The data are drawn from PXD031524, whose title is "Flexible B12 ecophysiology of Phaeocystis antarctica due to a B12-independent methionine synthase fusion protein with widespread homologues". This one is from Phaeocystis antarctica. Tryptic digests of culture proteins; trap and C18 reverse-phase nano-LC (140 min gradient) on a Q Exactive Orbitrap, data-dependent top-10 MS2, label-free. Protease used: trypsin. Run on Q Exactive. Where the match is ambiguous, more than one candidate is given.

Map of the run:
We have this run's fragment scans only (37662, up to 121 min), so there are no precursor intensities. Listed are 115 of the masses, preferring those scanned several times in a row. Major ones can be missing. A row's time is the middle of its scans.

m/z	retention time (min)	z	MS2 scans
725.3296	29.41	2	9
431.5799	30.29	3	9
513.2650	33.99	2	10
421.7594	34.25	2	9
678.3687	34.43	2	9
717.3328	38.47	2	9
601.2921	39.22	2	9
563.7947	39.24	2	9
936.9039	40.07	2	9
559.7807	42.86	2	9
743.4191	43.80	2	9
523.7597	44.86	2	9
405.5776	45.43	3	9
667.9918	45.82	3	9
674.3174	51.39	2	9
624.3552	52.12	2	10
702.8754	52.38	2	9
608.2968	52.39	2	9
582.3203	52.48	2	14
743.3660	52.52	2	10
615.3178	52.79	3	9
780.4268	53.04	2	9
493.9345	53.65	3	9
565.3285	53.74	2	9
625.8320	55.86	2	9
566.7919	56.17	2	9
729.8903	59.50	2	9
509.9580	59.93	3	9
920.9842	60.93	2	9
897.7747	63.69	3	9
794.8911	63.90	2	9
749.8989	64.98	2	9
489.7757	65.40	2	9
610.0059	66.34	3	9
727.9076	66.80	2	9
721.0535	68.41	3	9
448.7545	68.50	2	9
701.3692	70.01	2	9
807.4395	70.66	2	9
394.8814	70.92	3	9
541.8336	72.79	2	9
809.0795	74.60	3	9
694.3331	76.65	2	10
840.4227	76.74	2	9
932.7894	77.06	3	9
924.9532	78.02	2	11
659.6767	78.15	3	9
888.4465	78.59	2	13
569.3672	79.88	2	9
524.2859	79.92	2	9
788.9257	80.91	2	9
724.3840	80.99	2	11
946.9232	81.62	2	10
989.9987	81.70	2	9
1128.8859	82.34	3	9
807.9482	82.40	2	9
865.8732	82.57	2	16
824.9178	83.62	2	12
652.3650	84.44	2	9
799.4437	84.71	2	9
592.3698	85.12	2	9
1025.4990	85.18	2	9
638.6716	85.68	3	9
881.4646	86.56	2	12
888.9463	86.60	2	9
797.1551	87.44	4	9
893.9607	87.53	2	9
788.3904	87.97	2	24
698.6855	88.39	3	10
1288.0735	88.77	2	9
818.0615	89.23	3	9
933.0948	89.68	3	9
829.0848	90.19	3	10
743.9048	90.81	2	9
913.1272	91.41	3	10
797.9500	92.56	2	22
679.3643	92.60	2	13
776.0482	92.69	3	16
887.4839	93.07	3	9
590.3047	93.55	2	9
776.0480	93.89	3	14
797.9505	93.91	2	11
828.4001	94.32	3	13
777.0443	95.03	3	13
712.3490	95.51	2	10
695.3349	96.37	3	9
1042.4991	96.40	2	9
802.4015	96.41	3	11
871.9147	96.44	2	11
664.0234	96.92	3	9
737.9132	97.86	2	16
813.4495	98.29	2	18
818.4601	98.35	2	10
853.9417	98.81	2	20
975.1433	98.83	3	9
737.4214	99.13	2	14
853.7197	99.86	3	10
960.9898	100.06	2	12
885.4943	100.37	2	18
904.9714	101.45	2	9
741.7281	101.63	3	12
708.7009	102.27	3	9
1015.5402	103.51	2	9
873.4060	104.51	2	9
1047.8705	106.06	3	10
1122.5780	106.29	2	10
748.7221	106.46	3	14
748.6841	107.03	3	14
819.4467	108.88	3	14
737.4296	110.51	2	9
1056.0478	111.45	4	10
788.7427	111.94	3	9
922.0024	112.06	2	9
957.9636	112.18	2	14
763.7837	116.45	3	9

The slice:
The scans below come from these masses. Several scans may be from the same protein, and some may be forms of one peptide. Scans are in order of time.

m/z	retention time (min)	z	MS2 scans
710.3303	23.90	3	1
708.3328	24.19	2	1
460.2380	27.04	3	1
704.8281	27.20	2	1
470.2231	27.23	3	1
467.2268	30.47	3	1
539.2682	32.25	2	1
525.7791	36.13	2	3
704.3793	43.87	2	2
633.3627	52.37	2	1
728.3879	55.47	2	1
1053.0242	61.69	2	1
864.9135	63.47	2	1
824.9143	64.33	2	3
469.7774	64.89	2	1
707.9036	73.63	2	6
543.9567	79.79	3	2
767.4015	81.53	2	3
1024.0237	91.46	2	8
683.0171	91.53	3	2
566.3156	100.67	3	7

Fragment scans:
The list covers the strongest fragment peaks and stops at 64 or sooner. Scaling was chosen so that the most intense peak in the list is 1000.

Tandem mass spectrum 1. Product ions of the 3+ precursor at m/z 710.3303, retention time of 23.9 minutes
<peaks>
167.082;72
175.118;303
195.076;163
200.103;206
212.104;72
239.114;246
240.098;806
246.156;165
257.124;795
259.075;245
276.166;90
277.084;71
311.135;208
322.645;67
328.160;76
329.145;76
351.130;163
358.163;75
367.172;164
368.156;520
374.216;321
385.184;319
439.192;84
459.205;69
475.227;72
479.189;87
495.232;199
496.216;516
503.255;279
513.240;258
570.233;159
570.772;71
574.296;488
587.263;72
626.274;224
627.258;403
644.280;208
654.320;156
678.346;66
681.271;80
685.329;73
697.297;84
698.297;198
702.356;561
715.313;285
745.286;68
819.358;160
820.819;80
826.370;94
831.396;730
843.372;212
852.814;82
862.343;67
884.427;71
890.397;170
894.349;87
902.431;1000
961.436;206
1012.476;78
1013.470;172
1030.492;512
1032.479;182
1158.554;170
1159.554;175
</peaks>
Shortlist:
#1 QQQQMAQQQQAEQAEQAR, almost certain
Annotation: y8 (902.431), b2-NH3 (240.098), b2 (257.124), y7 (831.396), y6 (702.356), b3-NH3 (368.156), b4-NH3 (496.216), y9 (1030.492), y5 (574.296), b5-NH3 (627.258), y3 (374.216), b3 (385.184), y1 (175.118), b6 (715.313), y4 (503.255), b4 (513.240), b2-H2O (239.114), b5-H2O (626.274), b7 (843.372), int(QAE-H2O) (311.135), b5 (644.280), int(AQ) (200.103), b4-H2O (495.232), b6-NH3 (698.297), y10 13C (1159.554), y9-NH3 (1013.470), y10 (1158.554), y2 (246.156), b3-H2O (367.172), b6-H2O (697.297), y9-H2O (1012.476), int(AQQ) (328.160), int(QAE) (329.145), y6-NH3 (685.329), y8-H2O (884.427), y10-H2O^2 (570.772), int(QQMA) (459.205)

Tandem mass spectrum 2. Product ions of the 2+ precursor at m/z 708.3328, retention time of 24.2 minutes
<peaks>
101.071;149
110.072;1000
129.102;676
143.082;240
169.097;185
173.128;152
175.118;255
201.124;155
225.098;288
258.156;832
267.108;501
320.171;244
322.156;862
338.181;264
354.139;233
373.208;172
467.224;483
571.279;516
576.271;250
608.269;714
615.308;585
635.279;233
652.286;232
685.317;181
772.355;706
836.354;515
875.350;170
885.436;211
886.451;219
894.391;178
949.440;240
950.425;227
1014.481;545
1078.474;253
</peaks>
Shortlist:
#1 ISHELSNPTDM[Oxidation]R, almost certain
Annotation: immonium H (110.072), y2 (322.156), y2-CH4SO (258.156), y10^2 (608.269), y7-CH4SO (772.355), y9-CH4SO (1014.481), y5-CH4SO (571.279), y7 (836.354), int(HE) (267.108), b4 (467.224), int(SH) (225.098), b3 (338.181), y1 (175.118), y9 (1078.474), y10-CH4SO^2 (576.271), b3-H2O (320.171), y8 (949.440), y5 (635.279), int(SHE) (354.139), y8-CH4SO (885.436), b2 (201.124), a2 (173.128)

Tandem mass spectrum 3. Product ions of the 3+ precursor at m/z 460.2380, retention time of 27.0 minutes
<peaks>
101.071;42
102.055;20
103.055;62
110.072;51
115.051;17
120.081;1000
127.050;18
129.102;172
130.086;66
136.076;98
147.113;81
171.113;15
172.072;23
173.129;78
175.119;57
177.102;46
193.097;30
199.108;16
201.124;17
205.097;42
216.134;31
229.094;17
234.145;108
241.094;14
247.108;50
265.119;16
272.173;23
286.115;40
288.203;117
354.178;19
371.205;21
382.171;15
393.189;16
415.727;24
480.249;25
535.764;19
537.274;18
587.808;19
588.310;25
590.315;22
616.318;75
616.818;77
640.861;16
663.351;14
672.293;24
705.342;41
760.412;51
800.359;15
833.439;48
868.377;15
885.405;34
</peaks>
Shortlist:
#1 FGGGNIKDENISK, almost certain
Annotation: immonium F (120.081), y1-H2O (129.102), y2 (234.145), y1 (147.113), int(IS-CO) (173.129), y12^2 13C (616.818), y12^2 (616.318), y1-NH3 (130.086), y7 (833.439), a2 (177.102), b2 (205.097), y6 (705.342), int(GGGN) (286.115), y2-H2O (216.134), y11^2 13C (588.310), int(GN) (172.072), y5 (590.315), immonium E (102.055), y11^2 (587.808), int(IS) (201.124), int(GG) (115.051), int(GGN) (229.094)

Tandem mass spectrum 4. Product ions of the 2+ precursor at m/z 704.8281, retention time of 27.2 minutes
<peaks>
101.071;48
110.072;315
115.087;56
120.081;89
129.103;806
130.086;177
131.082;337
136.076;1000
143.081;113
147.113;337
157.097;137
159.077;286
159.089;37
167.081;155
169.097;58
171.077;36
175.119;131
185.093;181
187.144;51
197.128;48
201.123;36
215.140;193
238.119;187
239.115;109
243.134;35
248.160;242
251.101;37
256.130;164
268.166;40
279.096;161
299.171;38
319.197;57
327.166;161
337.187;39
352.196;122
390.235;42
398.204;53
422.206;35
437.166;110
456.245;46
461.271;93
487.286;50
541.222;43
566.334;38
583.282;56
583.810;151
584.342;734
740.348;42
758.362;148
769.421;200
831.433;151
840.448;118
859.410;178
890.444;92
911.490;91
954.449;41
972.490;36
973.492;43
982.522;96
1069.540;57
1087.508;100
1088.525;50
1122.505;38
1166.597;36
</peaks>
Shortlist:
#1 SAYDLTC[Carbamidomethyl]HAAATK, highly likely
Annotation: immonium Y (136.076), y1-H2O (129.103), a2 (131.082), y1 (147.113), immonium H (110.072), b2 (159.077), y2 (248.160), y8 (859.410), y1-NH3 (130.086), y7 (758.362), b4 (437.166), y5 (461.271), y3 (319.197), y9 13C (973.492), y4 (390.235), y7-H2O (740.348), y9 (972.490)

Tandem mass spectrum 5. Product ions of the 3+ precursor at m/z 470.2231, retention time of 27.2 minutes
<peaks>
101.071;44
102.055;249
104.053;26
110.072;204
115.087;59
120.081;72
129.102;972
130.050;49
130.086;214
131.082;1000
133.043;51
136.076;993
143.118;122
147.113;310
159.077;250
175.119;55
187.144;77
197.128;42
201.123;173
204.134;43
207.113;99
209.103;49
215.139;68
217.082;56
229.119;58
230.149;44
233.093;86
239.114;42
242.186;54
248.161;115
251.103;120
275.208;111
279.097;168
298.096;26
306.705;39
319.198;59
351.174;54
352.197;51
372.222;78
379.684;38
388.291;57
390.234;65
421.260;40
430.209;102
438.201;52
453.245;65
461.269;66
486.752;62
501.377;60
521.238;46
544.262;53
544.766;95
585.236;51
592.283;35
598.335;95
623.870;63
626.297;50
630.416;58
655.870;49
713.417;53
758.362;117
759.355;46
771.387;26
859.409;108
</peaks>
Same neutral mass as scan 4, in a different charge state and at about the same time. Shared peaks include scan 4's b2, y1, y2, y3, y4, y5, y7 and y8.
Shortlist:
#1 SAYDLTC[Carbamidomethyl]HAAATK, almost certain
Annotation: a2 (131.082), immonium Y (136.076), y1-H2O (129.102), y1 (147.113), b2 (159.077), y1-NH3 (130.086), immonium H (110.072), int(DL-CO) (201.123), int(YD) (279.097), int(YD-CO) (251.103), y7 (758.362), y2 (248.161), y8 (859.409), y8^2 (430.209), y6 (598.335), y4-H2O (372.222), int(LT-CO) (187.144), int(LT) (215.139), y5 (461.269), y4 (390.234), y9^2 (486.752), y3 (319.198), int(DL) (229.119), y10^2 (544.262), immonium C(cam) (133.043), int(HA) (209.103), y2-H2O (230.149), int(LT-H2O) (197.128), y7^2 (379.684), int(C[Carbamidomethyl]H) (298.096)

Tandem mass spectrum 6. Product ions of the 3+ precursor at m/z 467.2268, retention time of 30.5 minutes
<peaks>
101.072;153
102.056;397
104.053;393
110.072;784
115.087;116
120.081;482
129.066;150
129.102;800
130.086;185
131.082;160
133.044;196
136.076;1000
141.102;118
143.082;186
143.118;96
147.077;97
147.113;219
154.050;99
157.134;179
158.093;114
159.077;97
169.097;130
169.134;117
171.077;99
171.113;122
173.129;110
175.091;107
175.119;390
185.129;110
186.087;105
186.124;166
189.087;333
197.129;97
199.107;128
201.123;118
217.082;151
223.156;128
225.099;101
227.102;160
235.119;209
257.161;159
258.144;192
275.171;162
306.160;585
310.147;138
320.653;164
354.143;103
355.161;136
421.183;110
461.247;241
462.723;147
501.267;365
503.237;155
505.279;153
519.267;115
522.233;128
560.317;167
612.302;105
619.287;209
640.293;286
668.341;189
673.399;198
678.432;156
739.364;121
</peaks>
Relative to scan 2, this peptide measures about 15.99 Da lighter. The peaks in common include scan 2's b2 and y1. Shifted by that mass: scan 2's y2 to 306.160, y5 to 619.287.
Shortlist:
#1 ISHELSNPTDMR, almost certain
Annotation: immonium H (110.072), y2 (306.160), immonium E (102.056), immonium M (104.053), y1 (175.119), y5 (619.287), y5^2 (310.147), y4 (522.233), b2 (201.123), y1-NH3 (158.093), a2 (173.129), y3 (421.183), int(SHE) (354.143)

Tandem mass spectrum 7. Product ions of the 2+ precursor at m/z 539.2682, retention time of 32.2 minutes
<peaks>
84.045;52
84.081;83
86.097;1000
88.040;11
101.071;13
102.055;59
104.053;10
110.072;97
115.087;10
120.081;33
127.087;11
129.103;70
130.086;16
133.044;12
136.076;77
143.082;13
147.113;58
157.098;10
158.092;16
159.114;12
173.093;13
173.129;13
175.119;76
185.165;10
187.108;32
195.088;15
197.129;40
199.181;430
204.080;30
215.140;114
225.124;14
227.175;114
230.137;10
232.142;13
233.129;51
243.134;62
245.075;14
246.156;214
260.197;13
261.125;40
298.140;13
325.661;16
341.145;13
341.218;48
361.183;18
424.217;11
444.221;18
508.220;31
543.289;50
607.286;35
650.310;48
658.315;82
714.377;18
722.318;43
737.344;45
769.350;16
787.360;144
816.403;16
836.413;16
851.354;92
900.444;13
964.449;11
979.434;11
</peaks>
Shortlist:
#1 LLEDVM[Oxidation]DAR, almost certain
Annotation: immonium L/I (86.097), a2 (199.181), y2 (246.156), y7-CH4SO (787.360), b2 (227.175), y7 (851.354), y6-CH4SO (658.315), y1 (175.119), immonium E (102.055), immonium E-H2O (84.045), y5-CH4SO (543.289), y6 (722.318), y5 (607.286), y4 (508.220), y3 (361.183), y4-CH4SO (444.221), y1-NH3 (158.092), int(ED) (245.075), y8-CH4SO (900.444), y8 (964.449), immonium D (88.040), immonium M (104.053)
Apparently also in the isolation window: ELVSPENYK, charge 2, m/z 539.78; its peaks: y1 (147.113), b2 (243.134), y3 (424.217), y5 (650.310), y6 (737.344), y7 (836.413)

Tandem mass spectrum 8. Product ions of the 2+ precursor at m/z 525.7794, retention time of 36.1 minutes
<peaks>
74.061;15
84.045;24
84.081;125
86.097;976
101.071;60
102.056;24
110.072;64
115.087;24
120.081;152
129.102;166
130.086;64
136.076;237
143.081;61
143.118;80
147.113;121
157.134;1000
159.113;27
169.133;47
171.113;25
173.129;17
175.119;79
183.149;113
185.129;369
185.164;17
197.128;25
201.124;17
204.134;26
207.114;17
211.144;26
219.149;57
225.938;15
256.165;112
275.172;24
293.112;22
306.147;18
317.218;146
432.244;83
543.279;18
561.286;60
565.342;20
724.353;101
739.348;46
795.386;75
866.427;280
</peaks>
Shortlist:
#1 AIAAYEDGLK, almost certain
Annotation: a2 (157.134), immonium L/I (86.097), b2 (185.129), y8 (866.427), immonium Y (136.076), y1-H2O (129.102), y3 (317.218), immonium K-NH3 (84.081), y1 (147.113), b3 (256.165), y6 (724.353), y4 (432.244), int(GL-CO) (143.118), y7 (795.386), y1-NH3 (130.086), int(AA) (143.081), y5 (561.286), int(GL) (171.113), int(AA-CO) (115.087), immonium E (102.056), immonium E-H2O (84.045), int(YE) (293.112), int(AAY) (306.147), y5-H2O (543.279)

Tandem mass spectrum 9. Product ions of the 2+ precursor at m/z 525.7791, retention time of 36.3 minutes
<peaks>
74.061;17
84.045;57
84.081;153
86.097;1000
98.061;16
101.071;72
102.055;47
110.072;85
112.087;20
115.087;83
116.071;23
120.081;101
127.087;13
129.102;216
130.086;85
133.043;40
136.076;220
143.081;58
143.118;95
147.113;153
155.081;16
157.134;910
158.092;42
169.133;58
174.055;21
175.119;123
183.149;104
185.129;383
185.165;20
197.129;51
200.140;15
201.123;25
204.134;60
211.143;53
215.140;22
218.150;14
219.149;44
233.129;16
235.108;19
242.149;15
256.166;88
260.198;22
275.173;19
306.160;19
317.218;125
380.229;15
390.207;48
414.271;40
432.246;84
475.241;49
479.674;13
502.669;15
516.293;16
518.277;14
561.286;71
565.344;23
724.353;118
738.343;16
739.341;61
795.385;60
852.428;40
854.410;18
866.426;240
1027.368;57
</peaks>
Same precursor as scan 8 and at about the same time. Recurring here: scan 8's b3, y1, y3, y4, y5, y6, y7 and y8.
Shortlist:
#1 AIAAYEDGLK, almost certain
Annotation: immonium L/I (86.097), a2 (157.134), b2 (185.129), y8 (866.426), immonium Y (136.076), y1-H2O (129.102), y1 (147.113), immonium K-NH3 (84.081), y3 (317.218), y6 (724.353), b3 (256.166), y1-NH3 (130.086), y4 (432.246), int(AA-CO) (115.087), y5 (561.286), y7 (795.385), int(AA) (143.081), immonium E-H2O (84.045), immonium E (102.055), y2 (260.198), int(AY) (235.108)

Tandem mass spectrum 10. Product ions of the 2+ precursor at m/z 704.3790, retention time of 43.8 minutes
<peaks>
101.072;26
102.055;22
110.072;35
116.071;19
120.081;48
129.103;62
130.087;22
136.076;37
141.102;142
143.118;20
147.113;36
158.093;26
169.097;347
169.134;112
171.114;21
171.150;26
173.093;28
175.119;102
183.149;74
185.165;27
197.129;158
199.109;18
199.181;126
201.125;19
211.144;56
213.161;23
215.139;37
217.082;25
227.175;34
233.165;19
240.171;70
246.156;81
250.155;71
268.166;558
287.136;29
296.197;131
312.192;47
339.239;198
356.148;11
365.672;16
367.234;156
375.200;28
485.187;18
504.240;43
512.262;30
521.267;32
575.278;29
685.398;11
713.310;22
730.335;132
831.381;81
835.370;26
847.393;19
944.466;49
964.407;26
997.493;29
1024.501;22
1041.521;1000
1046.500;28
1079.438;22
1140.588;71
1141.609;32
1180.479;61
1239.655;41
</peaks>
Shortlist:
#1 APVVPLTPEEEAR, almost certain
Annotation: y9 (1041.521), b3 (268.166), b2 (169.097), a4 (339.239), int(PV) (197.129), b4 (367.234), a2 (141.102), y6 (730.335), int(PVV) (296.197), int(PV-CO) (169.134), y1 (175.119), y2 (246.156), y7 (831.381), int(PL-CO) (183.149), b3-H2O (250.155), y10 (1140.588), a3 (240.171), int(PL) (211.144), y8 (944.466), int(PLT) (312.192), y4 (504.240), y11 (1239.655), int(LT) (215.139), y9^2 (521.267), y9-H2O^2 (512.262), y3 (375.200), y1-NH3 (158.093), y6-NH3 (713.310), immonium E (102.055), y9-NH3 (1024.501), int(TP-CO) (171.114), int(TP) (199.109), int(PEEE) (485.187), y6^2 (365.672), int(PEE) (356.148)

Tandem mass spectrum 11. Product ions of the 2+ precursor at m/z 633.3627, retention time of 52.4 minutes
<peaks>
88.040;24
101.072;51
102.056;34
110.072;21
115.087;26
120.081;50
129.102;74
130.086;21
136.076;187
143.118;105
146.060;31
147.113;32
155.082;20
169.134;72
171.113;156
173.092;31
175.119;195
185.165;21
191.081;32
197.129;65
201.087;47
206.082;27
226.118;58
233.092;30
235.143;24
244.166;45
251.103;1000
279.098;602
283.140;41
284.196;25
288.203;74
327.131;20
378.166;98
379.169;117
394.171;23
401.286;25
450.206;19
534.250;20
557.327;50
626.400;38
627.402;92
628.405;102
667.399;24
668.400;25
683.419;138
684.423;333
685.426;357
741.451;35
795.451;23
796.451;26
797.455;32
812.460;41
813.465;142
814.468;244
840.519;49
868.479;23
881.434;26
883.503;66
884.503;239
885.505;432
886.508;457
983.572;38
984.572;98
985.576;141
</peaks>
Shortlist:
#1 NDPVVLAPEIAK, more likely than not
Annotation: y1-H2O (129.102), y5 (557.327), y8 (840.519), y7 (741.451), immonium E (102.056), y1 (147.113), immonium D (88.040), y1-NH3 (130.086), b3 (327.131)

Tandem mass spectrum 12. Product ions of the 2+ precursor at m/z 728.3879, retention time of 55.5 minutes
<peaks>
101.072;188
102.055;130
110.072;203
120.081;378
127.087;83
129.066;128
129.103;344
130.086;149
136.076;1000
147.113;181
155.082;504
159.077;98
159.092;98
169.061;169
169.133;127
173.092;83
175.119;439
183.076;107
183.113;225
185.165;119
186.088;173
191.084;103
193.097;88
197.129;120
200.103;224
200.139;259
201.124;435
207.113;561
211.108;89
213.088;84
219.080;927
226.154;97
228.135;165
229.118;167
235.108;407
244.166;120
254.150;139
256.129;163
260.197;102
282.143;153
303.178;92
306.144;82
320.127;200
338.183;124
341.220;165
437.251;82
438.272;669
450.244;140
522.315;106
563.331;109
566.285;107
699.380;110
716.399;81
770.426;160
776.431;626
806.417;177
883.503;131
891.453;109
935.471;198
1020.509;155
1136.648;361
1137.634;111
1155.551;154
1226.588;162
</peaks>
Shortlist:
#1 M[Oxidation]ATPGVLGFQPPPK, almost certain
Annotation: b2 (219.080), y4 (438.272), b2-CH4SO (155.082), immonium F (120.081), y11 (1136.648), y1-H2O (129.103), b3 (320.127), immonium Q (101.072), y1 (147.113), y3 (341.220), b3-CH4SO (256.129), y7 (770.426), y1-NH3 (130.086), int(PGV) (254.150), y8 (883.503), y2 (244.166), a2 (191.084), y2-H2O (226.154)
Apparently also in the isolation window: AYAQEDPLEVYR, charge 2, m/z 727.35; its peaks: y1 (175.119), b2 (235.108), b3 (306.144), y2 (338.183), y3 (437.251), y6 (776.431), y7 (891.453)

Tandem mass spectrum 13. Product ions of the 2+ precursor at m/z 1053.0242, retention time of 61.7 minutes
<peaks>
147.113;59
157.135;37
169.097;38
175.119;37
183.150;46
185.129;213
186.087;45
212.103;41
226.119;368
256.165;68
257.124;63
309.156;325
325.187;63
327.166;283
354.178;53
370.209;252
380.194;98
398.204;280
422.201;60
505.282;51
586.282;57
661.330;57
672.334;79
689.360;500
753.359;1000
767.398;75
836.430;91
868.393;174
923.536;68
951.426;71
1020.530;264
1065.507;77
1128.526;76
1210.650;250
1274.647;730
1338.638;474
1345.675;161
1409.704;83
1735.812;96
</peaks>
Shortlist:
#1 IAANPQTAPLLM[Oxidation]DPSFM[Oxidation]QK, almost certain
Annotation: y6 (753.359), y11-CH4SO (1274.647), y6-CH4SO (689.360), y11 (1338.638), int(PQT-H2O) (309.156), int(PQT) (327.166), int(PQTA) (398.204), b4 (370.209), b2 (185.129), y7 (868.393), y12-CH4SO (1345.675), y15 (1735.812), y12 (1409.704), y9 (1128.526), b8 (767.398), y8-CH4SO (951.426), b3 (256.165), int(AAN) (257.124), y3 (422.201), y1 (147.113), int(AANP) (354.178), a2 (157.135)

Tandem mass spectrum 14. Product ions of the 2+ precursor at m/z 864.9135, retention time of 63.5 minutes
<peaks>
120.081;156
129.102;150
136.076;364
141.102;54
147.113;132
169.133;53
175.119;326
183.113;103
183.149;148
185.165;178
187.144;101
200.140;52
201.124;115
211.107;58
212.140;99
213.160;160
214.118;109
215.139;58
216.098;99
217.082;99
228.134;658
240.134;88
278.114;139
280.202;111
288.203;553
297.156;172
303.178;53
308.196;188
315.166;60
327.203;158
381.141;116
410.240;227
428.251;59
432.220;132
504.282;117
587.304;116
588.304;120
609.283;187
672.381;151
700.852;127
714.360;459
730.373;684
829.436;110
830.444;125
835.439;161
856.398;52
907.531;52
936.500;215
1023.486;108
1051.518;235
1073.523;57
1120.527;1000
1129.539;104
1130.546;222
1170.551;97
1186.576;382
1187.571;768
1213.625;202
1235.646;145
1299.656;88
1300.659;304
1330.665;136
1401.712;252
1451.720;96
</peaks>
Shortlist:
#1 EGDPPIPFEVTDEQR, almost certain
Annotation: y9 (1120.527), y12^2 (714.360), y1 (175.119), int(PPI) (308.196), b6 (609.283), immonium F (120.081), y11 (1330.665), y3 (432.220), b4-H2O (381.141), y2 (303.178), precursor-NH3^2 (856.398)

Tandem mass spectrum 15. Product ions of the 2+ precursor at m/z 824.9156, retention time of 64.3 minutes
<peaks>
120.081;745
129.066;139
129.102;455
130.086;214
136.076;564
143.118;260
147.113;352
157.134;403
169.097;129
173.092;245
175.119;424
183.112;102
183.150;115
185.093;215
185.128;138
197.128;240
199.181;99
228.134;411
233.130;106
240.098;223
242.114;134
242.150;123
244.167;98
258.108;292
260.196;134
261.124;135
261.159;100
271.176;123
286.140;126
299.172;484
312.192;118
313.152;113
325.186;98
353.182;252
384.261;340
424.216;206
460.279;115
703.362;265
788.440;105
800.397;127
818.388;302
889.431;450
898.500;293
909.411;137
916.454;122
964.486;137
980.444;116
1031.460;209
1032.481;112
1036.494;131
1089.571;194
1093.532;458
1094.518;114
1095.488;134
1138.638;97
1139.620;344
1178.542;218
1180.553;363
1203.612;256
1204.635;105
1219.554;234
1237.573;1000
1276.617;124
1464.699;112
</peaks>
Shortlist:
#1 ALGGLGSGFADNEAELK, almost certain
Annotation: y12 (1237.573), immonium F (120.081), b4 (299.172), y10 (1093.532), y1-H2O (129.102), y8 (889.431), int(LGG) (228.134), a2 (157.134), y11 (1180.553), y1 (147.113), y7 (818.388), y6 (703.362), y12-H2O (1219.554), y1-NH3 (130.086), b2 (185.128), y2 (260.196), y9 (1036.494), b3 (242.150), a4 (271.176), y4 (460.279), y15 (1464.699)

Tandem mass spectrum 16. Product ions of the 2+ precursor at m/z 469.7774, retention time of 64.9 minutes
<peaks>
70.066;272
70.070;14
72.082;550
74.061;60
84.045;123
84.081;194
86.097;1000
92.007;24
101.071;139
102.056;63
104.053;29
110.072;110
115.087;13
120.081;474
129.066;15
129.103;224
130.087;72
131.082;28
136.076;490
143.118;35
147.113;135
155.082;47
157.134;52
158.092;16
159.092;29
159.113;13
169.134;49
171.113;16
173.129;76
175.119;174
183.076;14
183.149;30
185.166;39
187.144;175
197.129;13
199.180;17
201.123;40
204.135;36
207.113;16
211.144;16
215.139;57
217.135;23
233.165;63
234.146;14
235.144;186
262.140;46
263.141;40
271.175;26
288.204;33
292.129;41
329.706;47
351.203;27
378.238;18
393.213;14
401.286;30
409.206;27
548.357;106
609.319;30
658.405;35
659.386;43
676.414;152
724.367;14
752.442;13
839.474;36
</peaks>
Shortlist:
#1 VYQFLLR, almost certain
Annotation: immonium L/I (86.097), immonium V (72.082), immonium Y (136.076), immonium F (120.081), a2 (235.144), y1 (175.119), y5 (676.414), immonium Q (101.071), immonium Q-NH3 (84.045), y4 (548.357), y5-NH3 (659.386), int(YQ) (292.129), b2 (263.141), y6 (839.474), y2 (288.204), y3 (401.286), y2-NH3 (271.175), y1-NH3 (158.092)

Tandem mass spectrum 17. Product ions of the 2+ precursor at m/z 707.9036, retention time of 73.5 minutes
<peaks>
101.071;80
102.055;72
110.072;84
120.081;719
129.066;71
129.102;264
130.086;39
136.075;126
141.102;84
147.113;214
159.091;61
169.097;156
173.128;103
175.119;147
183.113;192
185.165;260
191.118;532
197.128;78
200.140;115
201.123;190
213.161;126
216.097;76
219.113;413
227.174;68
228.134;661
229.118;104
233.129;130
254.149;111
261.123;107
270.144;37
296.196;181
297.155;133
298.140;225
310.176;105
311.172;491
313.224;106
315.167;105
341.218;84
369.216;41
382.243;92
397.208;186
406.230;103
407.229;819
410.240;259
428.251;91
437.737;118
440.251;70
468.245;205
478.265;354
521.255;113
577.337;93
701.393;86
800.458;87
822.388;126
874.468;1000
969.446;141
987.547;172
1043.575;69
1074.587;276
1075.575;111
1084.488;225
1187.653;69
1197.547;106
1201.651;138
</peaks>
Shortlist:
#1 AGVLSLPAEVAPYK, almost certain
Annotation: y8 (874.468), y3 (407.229), b3 (228.134), y4 (478.265), y10 (1074.587), y1-H2O (129.102), b5-H2O (410.240), int(PAE) (298.140), y1 (147.113), int(PAEVA) (468.245), int(PAEV) (397.208), y9 (987.547), immonium Y (136.075), y8^2 (437.737), a3 (200.140), a4 (313.224), y2 (310.176), y5 (577.337), b5 (428.251), b4 (341.218), a2 (101.071), immonium E (102.055), b2 (129.066), y11 (1187.653), int(SLPA) (369.216), y1-NH3 (130.086)
Apparently also in the isolation window: AFLDFDSVDSATK, charge 2, m/z 708.34; its peaks: b2 (219.113), y4 (406.230), y5 (521.255), y8 (822.388), y9 (969.446)

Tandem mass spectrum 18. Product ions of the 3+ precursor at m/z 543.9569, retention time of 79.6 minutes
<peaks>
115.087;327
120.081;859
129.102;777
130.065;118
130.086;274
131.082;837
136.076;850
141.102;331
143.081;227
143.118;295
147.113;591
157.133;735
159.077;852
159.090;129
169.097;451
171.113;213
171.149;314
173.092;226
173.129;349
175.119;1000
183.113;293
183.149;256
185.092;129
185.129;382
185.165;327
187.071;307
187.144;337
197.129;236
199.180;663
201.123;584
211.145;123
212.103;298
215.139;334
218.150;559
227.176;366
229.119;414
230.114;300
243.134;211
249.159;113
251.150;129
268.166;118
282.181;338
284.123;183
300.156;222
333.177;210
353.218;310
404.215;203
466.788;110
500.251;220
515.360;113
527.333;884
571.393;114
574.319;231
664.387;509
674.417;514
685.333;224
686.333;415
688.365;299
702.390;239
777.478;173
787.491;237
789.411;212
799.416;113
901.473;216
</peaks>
Shortlist:
#1 IDPALAM[Oxidation]LTNGLADAK, almost certain
Annotation: y1-H2O (129.102), y1 (147.113), a2 (201.123), y2 (218.150), b2 (229.119), y7 (688.365), y1-NH3 (130.086), y6 (574.319), y8 (789.411), y3 (333.177), y4 (404.215)

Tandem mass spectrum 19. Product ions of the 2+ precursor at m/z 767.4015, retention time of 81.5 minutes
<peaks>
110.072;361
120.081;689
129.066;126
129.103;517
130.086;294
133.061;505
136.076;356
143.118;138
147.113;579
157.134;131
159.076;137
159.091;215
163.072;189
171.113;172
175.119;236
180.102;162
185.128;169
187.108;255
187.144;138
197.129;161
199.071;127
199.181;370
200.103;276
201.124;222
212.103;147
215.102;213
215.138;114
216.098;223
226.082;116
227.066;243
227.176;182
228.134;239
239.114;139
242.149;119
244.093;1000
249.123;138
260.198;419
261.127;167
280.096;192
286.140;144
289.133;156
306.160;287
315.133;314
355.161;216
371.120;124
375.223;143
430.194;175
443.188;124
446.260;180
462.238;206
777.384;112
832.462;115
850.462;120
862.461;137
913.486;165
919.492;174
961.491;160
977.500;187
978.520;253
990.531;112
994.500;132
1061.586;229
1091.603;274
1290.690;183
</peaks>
Shortlist:
#1 DVASVAASAASAPFLR via the M+1 peak, more likely than not
Annotation: immonium F (120.081), a2 (187.108), y1 (175.119), y11 (1061.586), b4-H2O (355.161), b2 (215.102), y9 (919.492), b3 (286.140), y8 (832.462), y10 (990.531)

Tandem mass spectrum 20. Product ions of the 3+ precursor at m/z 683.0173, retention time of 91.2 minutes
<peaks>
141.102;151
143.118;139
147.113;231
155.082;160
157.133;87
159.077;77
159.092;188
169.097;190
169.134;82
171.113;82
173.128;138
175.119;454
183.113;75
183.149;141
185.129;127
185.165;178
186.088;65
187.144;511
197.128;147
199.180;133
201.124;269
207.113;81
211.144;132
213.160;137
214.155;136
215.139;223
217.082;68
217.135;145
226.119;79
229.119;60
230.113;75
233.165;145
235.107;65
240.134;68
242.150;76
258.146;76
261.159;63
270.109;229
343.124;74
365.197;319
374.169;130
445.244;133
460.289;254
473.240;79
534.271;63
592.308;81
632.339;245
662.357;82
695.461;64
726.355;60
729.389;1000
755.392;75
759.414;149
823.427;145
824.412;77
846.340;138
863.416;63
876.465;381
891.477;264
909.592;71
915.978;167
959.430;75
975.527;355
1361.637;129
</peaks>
Shortlist:
#1 TSNAVEEDLIVFPGDATLR, almost certain
Annotation: y7 (729.389), y1 (175.119), y8 (876.465), y9 (975.527), y7^2 (365.197), y4 (460.289), y6 (632.339), int(PGD) (270.109), b8 (846.340), a5 (445.244), b4 (374.169), b5 (473.240), b9 (959.430)

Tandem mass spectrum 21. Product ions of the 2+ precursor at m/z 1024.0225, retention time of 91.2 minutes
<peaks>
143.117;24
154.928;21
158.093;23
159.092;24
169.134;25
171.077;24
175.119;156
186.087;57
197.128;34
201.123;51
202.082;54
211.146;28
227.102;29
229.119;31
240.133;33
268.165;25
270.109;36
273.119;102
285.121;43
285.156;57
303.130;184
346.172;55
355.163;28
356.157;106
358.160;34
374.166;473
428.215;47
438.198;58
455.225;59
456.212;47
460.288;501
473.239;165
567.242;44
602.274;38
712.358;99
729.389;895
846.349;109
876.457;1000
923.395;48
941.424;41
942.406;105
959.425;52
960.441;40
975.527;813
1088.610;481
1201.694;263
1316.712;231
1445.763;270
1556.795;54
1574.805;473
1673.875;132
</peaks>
Same neutral mass as scan 20, at another charge and at about the same time. The peaks in common include scan 20's b5, b8, b9, y1, y4, y7, y8 and y9.
Shortlist:
#1 TSNAVEEDLIVFPGDATLR, almost certain
Annotation: y8 (876.457), y7 (729.389), y9 (975.527), y4 (460.288), y10 (1088.610), b4 (374.166), y14 (1574.805), y13 (1445.763), y11 (1201.694), y12 (1316.712), b3 (303.130), b5 (473.239), y1 (175.119), y15 (1673.875), b8 (846.349), b4-H2O (356.157), b9-NH3 (942.406), int(SNA) (273.119), y7-NH3 (712.358), b5-H2O (455.225), int(NA) (186.087), int(NAV) (285.156), a4 (346.172), int(SN) (202.082), y14-H2O (1556.795), b9 (959.425), int(VE-CO) (201.123), b5-NH3 (456.212), b3-H2O (285.121), b9-H2O (941.424), b6 (602.274), int(PGD) (270.109), int(VEE) (358.160), int(VE) (229.119), b2-H2O (171.077), y1-NH3 (158.093)

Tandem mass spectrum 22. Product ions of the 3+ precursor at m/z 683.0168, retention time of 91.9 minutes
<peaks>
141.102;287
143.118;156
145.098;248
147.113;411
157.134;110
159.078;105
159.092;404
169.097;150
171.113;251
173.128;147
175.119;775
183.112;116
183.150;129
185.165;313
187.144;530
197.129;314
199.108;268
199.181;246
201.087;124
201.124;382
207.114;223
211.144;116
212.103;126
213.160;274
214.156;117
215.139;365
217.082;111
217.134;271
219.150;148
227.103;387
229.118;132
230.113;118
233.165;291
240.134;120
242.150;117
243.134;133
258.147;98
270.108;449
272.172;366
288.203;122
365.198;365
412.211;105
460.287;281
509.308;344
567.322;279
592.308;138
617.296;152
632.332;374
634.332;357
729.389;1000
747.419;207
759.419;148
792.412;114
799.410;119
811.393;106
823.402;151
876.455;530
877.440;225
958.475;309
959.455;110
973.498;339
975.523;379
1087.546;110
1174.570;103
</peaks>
Same precursor as scan 20. The peaks in common include that scan's y1, y4, y6, y7, y7^2, y8 and y9.
Shortlist:
#1 TSNAVEEDLIVFPGDATLR, highly likely
Annotation: y7 (729.389), y1 (175.119), y8 (876.455), int(PGD) (270.108), y9 (975.523), y6 (632.332), y7^2 (365.198), y18^2 (973.498), y4 (460.287), y2 (288.203)

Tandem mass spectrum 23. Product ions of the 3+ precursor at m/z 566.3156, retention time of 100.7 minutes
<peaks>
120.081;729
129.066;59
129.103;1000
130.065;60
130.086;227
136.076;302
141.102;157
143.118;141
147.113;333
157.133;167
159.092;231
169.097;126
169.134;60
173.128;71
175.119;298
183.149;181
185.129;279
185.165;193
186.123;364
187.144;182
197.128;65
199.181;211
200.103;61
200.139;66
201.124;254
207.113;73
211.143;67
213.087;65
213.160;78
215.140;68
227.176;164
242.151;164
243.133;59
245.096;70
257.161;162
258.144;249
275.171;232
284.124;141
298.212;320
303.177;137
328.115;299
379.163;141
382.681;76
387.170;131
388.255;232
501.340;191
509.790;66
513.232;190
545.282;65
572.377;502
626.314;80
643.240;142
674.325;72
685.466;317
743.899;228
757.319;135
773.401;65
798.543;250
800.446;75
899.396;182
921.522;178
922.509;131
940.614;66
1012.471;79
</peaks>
Shortlist:
#1 GKPDDPM[Oxidation]AALIALLQK, almost certain
Annotation: y1-H2O (129.103), y5 (572.377), b2 (186.123), y1 (147.113), int(ALI) (298.212), y6 (685.466), int(PDD) (328.115), y7 (798.543), y2-NH3 (258.144), y3 (388.255), y2 (275.171), y1-NH3 (130.086), y4 (501.340), b5 (513.232), b9 (899.396), y2-H2O (257.161), int(PDDPM[Oxidation]A) (643.240), b7^2 (379.163), b7 (757.319), int(PM[Oxidation]AA) (387.170), b2-NH3 (169.097), b10 (1012.471), y9 (940.614)

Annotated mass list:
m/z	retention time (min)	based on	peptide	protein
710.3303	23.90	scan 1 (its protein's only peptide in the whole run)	QQQQMAQQQQAEQAEQAR	Uncharacterized protein (A0A7S0HCM6) (rests on one peptide)
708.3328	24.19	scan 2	ISHELSNPTDM[Oxidation]R	ATP-grasp domain-containing protein (A0A7S0H792)
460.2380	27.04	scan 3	FGGGNIKDENISK	Peptidyl-prolyl cis-trans isomerase (A0A7S0HGE2)
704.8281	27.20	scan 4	SAYDLTC[Carbamidomethyl]HAAATK	glycine--tRNA ligase (A0A7S0HU55)
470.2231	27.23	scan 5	SAYDLTC[Carbamidomethyl]HAAATK	glycine--tRNA ligase (A0A7S0HU55)
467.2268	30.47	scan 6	ISHELSNPTDMR	ATP-grasp domain-containing protein (A0A7S0H792)
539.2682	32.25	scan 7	LLEDVM[Oxidation]DAR	glycine--tRNA ligase (A0A7S0HU55)
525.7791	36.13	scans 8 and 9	AIAAYEDGLK	STI1 domain-containing protein (A0A7S0E4X2)
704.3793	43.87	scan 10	APVVPLTPEEEAR	STI1 domain-containing protein (A0A7S0E4X2)
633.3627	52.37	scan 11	NDPVVLAPEIAK (uncertain)	ATP-grasp domain-containing protein (A0A7S0H792), if the peptide is right
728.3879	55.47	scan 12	M[Oxidation]ATPGVLGFQPPPK	ATP-grasp domain-containing protein (A0A7S0H792)
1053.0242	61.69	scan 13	IAANPQTAPLLM[Oxidation]DPSFM[Oxidation]QK	STI1 domain-containing protein (A0A7S0E4X2)
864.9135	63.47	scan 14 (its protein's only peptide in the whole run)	EGDPPIPFEVTDEQR	Phytanoyl-CoA dioxygenase (A0A7S0ETE4) (rests on one peptide)
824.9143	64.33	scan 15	ALGGLGSGFADNEAELK	ATP-grasp domain-containing protein (A0A7S0H792)
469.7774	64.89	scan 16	VYQFLLR	glycine--tRNA ligase (A0A7S0HU55)
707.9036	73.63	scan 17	AGVLSLPAEVAPYK	glycine--tRNA ligase (A0A7S0HU55)
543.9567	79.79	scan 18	IDPALAM[Oxidation]LTNGLADAK	STI1 domain-containing protein (A0A7S0E4X2)
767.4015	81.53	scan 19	DVASVAASAASAPFLR via the M+1 peak (uncertain)	peptidylprolyl isomerase (A0A7S0EZR4), if the peptide is right
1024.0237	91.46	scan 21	TSNAVEEDLIVFPGDATLR	Pru domain-containing protein (A0A7S0NBG7)
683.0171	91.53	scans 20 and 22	TSNAVEEDLIVFPGDATLR	Pru domain-containing protein (A0A7S0NBG7)
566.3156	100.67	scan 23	GKPDDPM[Oxidation]AALIALLQK	glycine--tRNA ligase (A0A7S0HU55)

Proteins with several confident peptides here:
- Scans 2, 6, 12 and 15: 3 peptides of ATP-grasp domain-containing protein (PANT1444_LOCUS1852, A0A7S0H792). These scans cover residues 2-18, 226-239 and 250-261 of its 446 residues. Scan 11 may belong here too.
- Scans 4, 5, 7, 16, 17 and 23: 5 peptides of glycine--tRNA ligase (PANT1444_LOCUS16944, A0A7S0HU55). These scans cover residues 125-133, 321-327, 373-385, 528-541 and 696-711 of its 712 residues.
- Scans 8, 9, 10, 13 and 18: 4 peptides of STI1 domain-containing protein (PANT1444_LOCUS3404, A0A7S0E4X2). These scans cover residues 88-113, 140-158 and 216-228 of its 383 residues.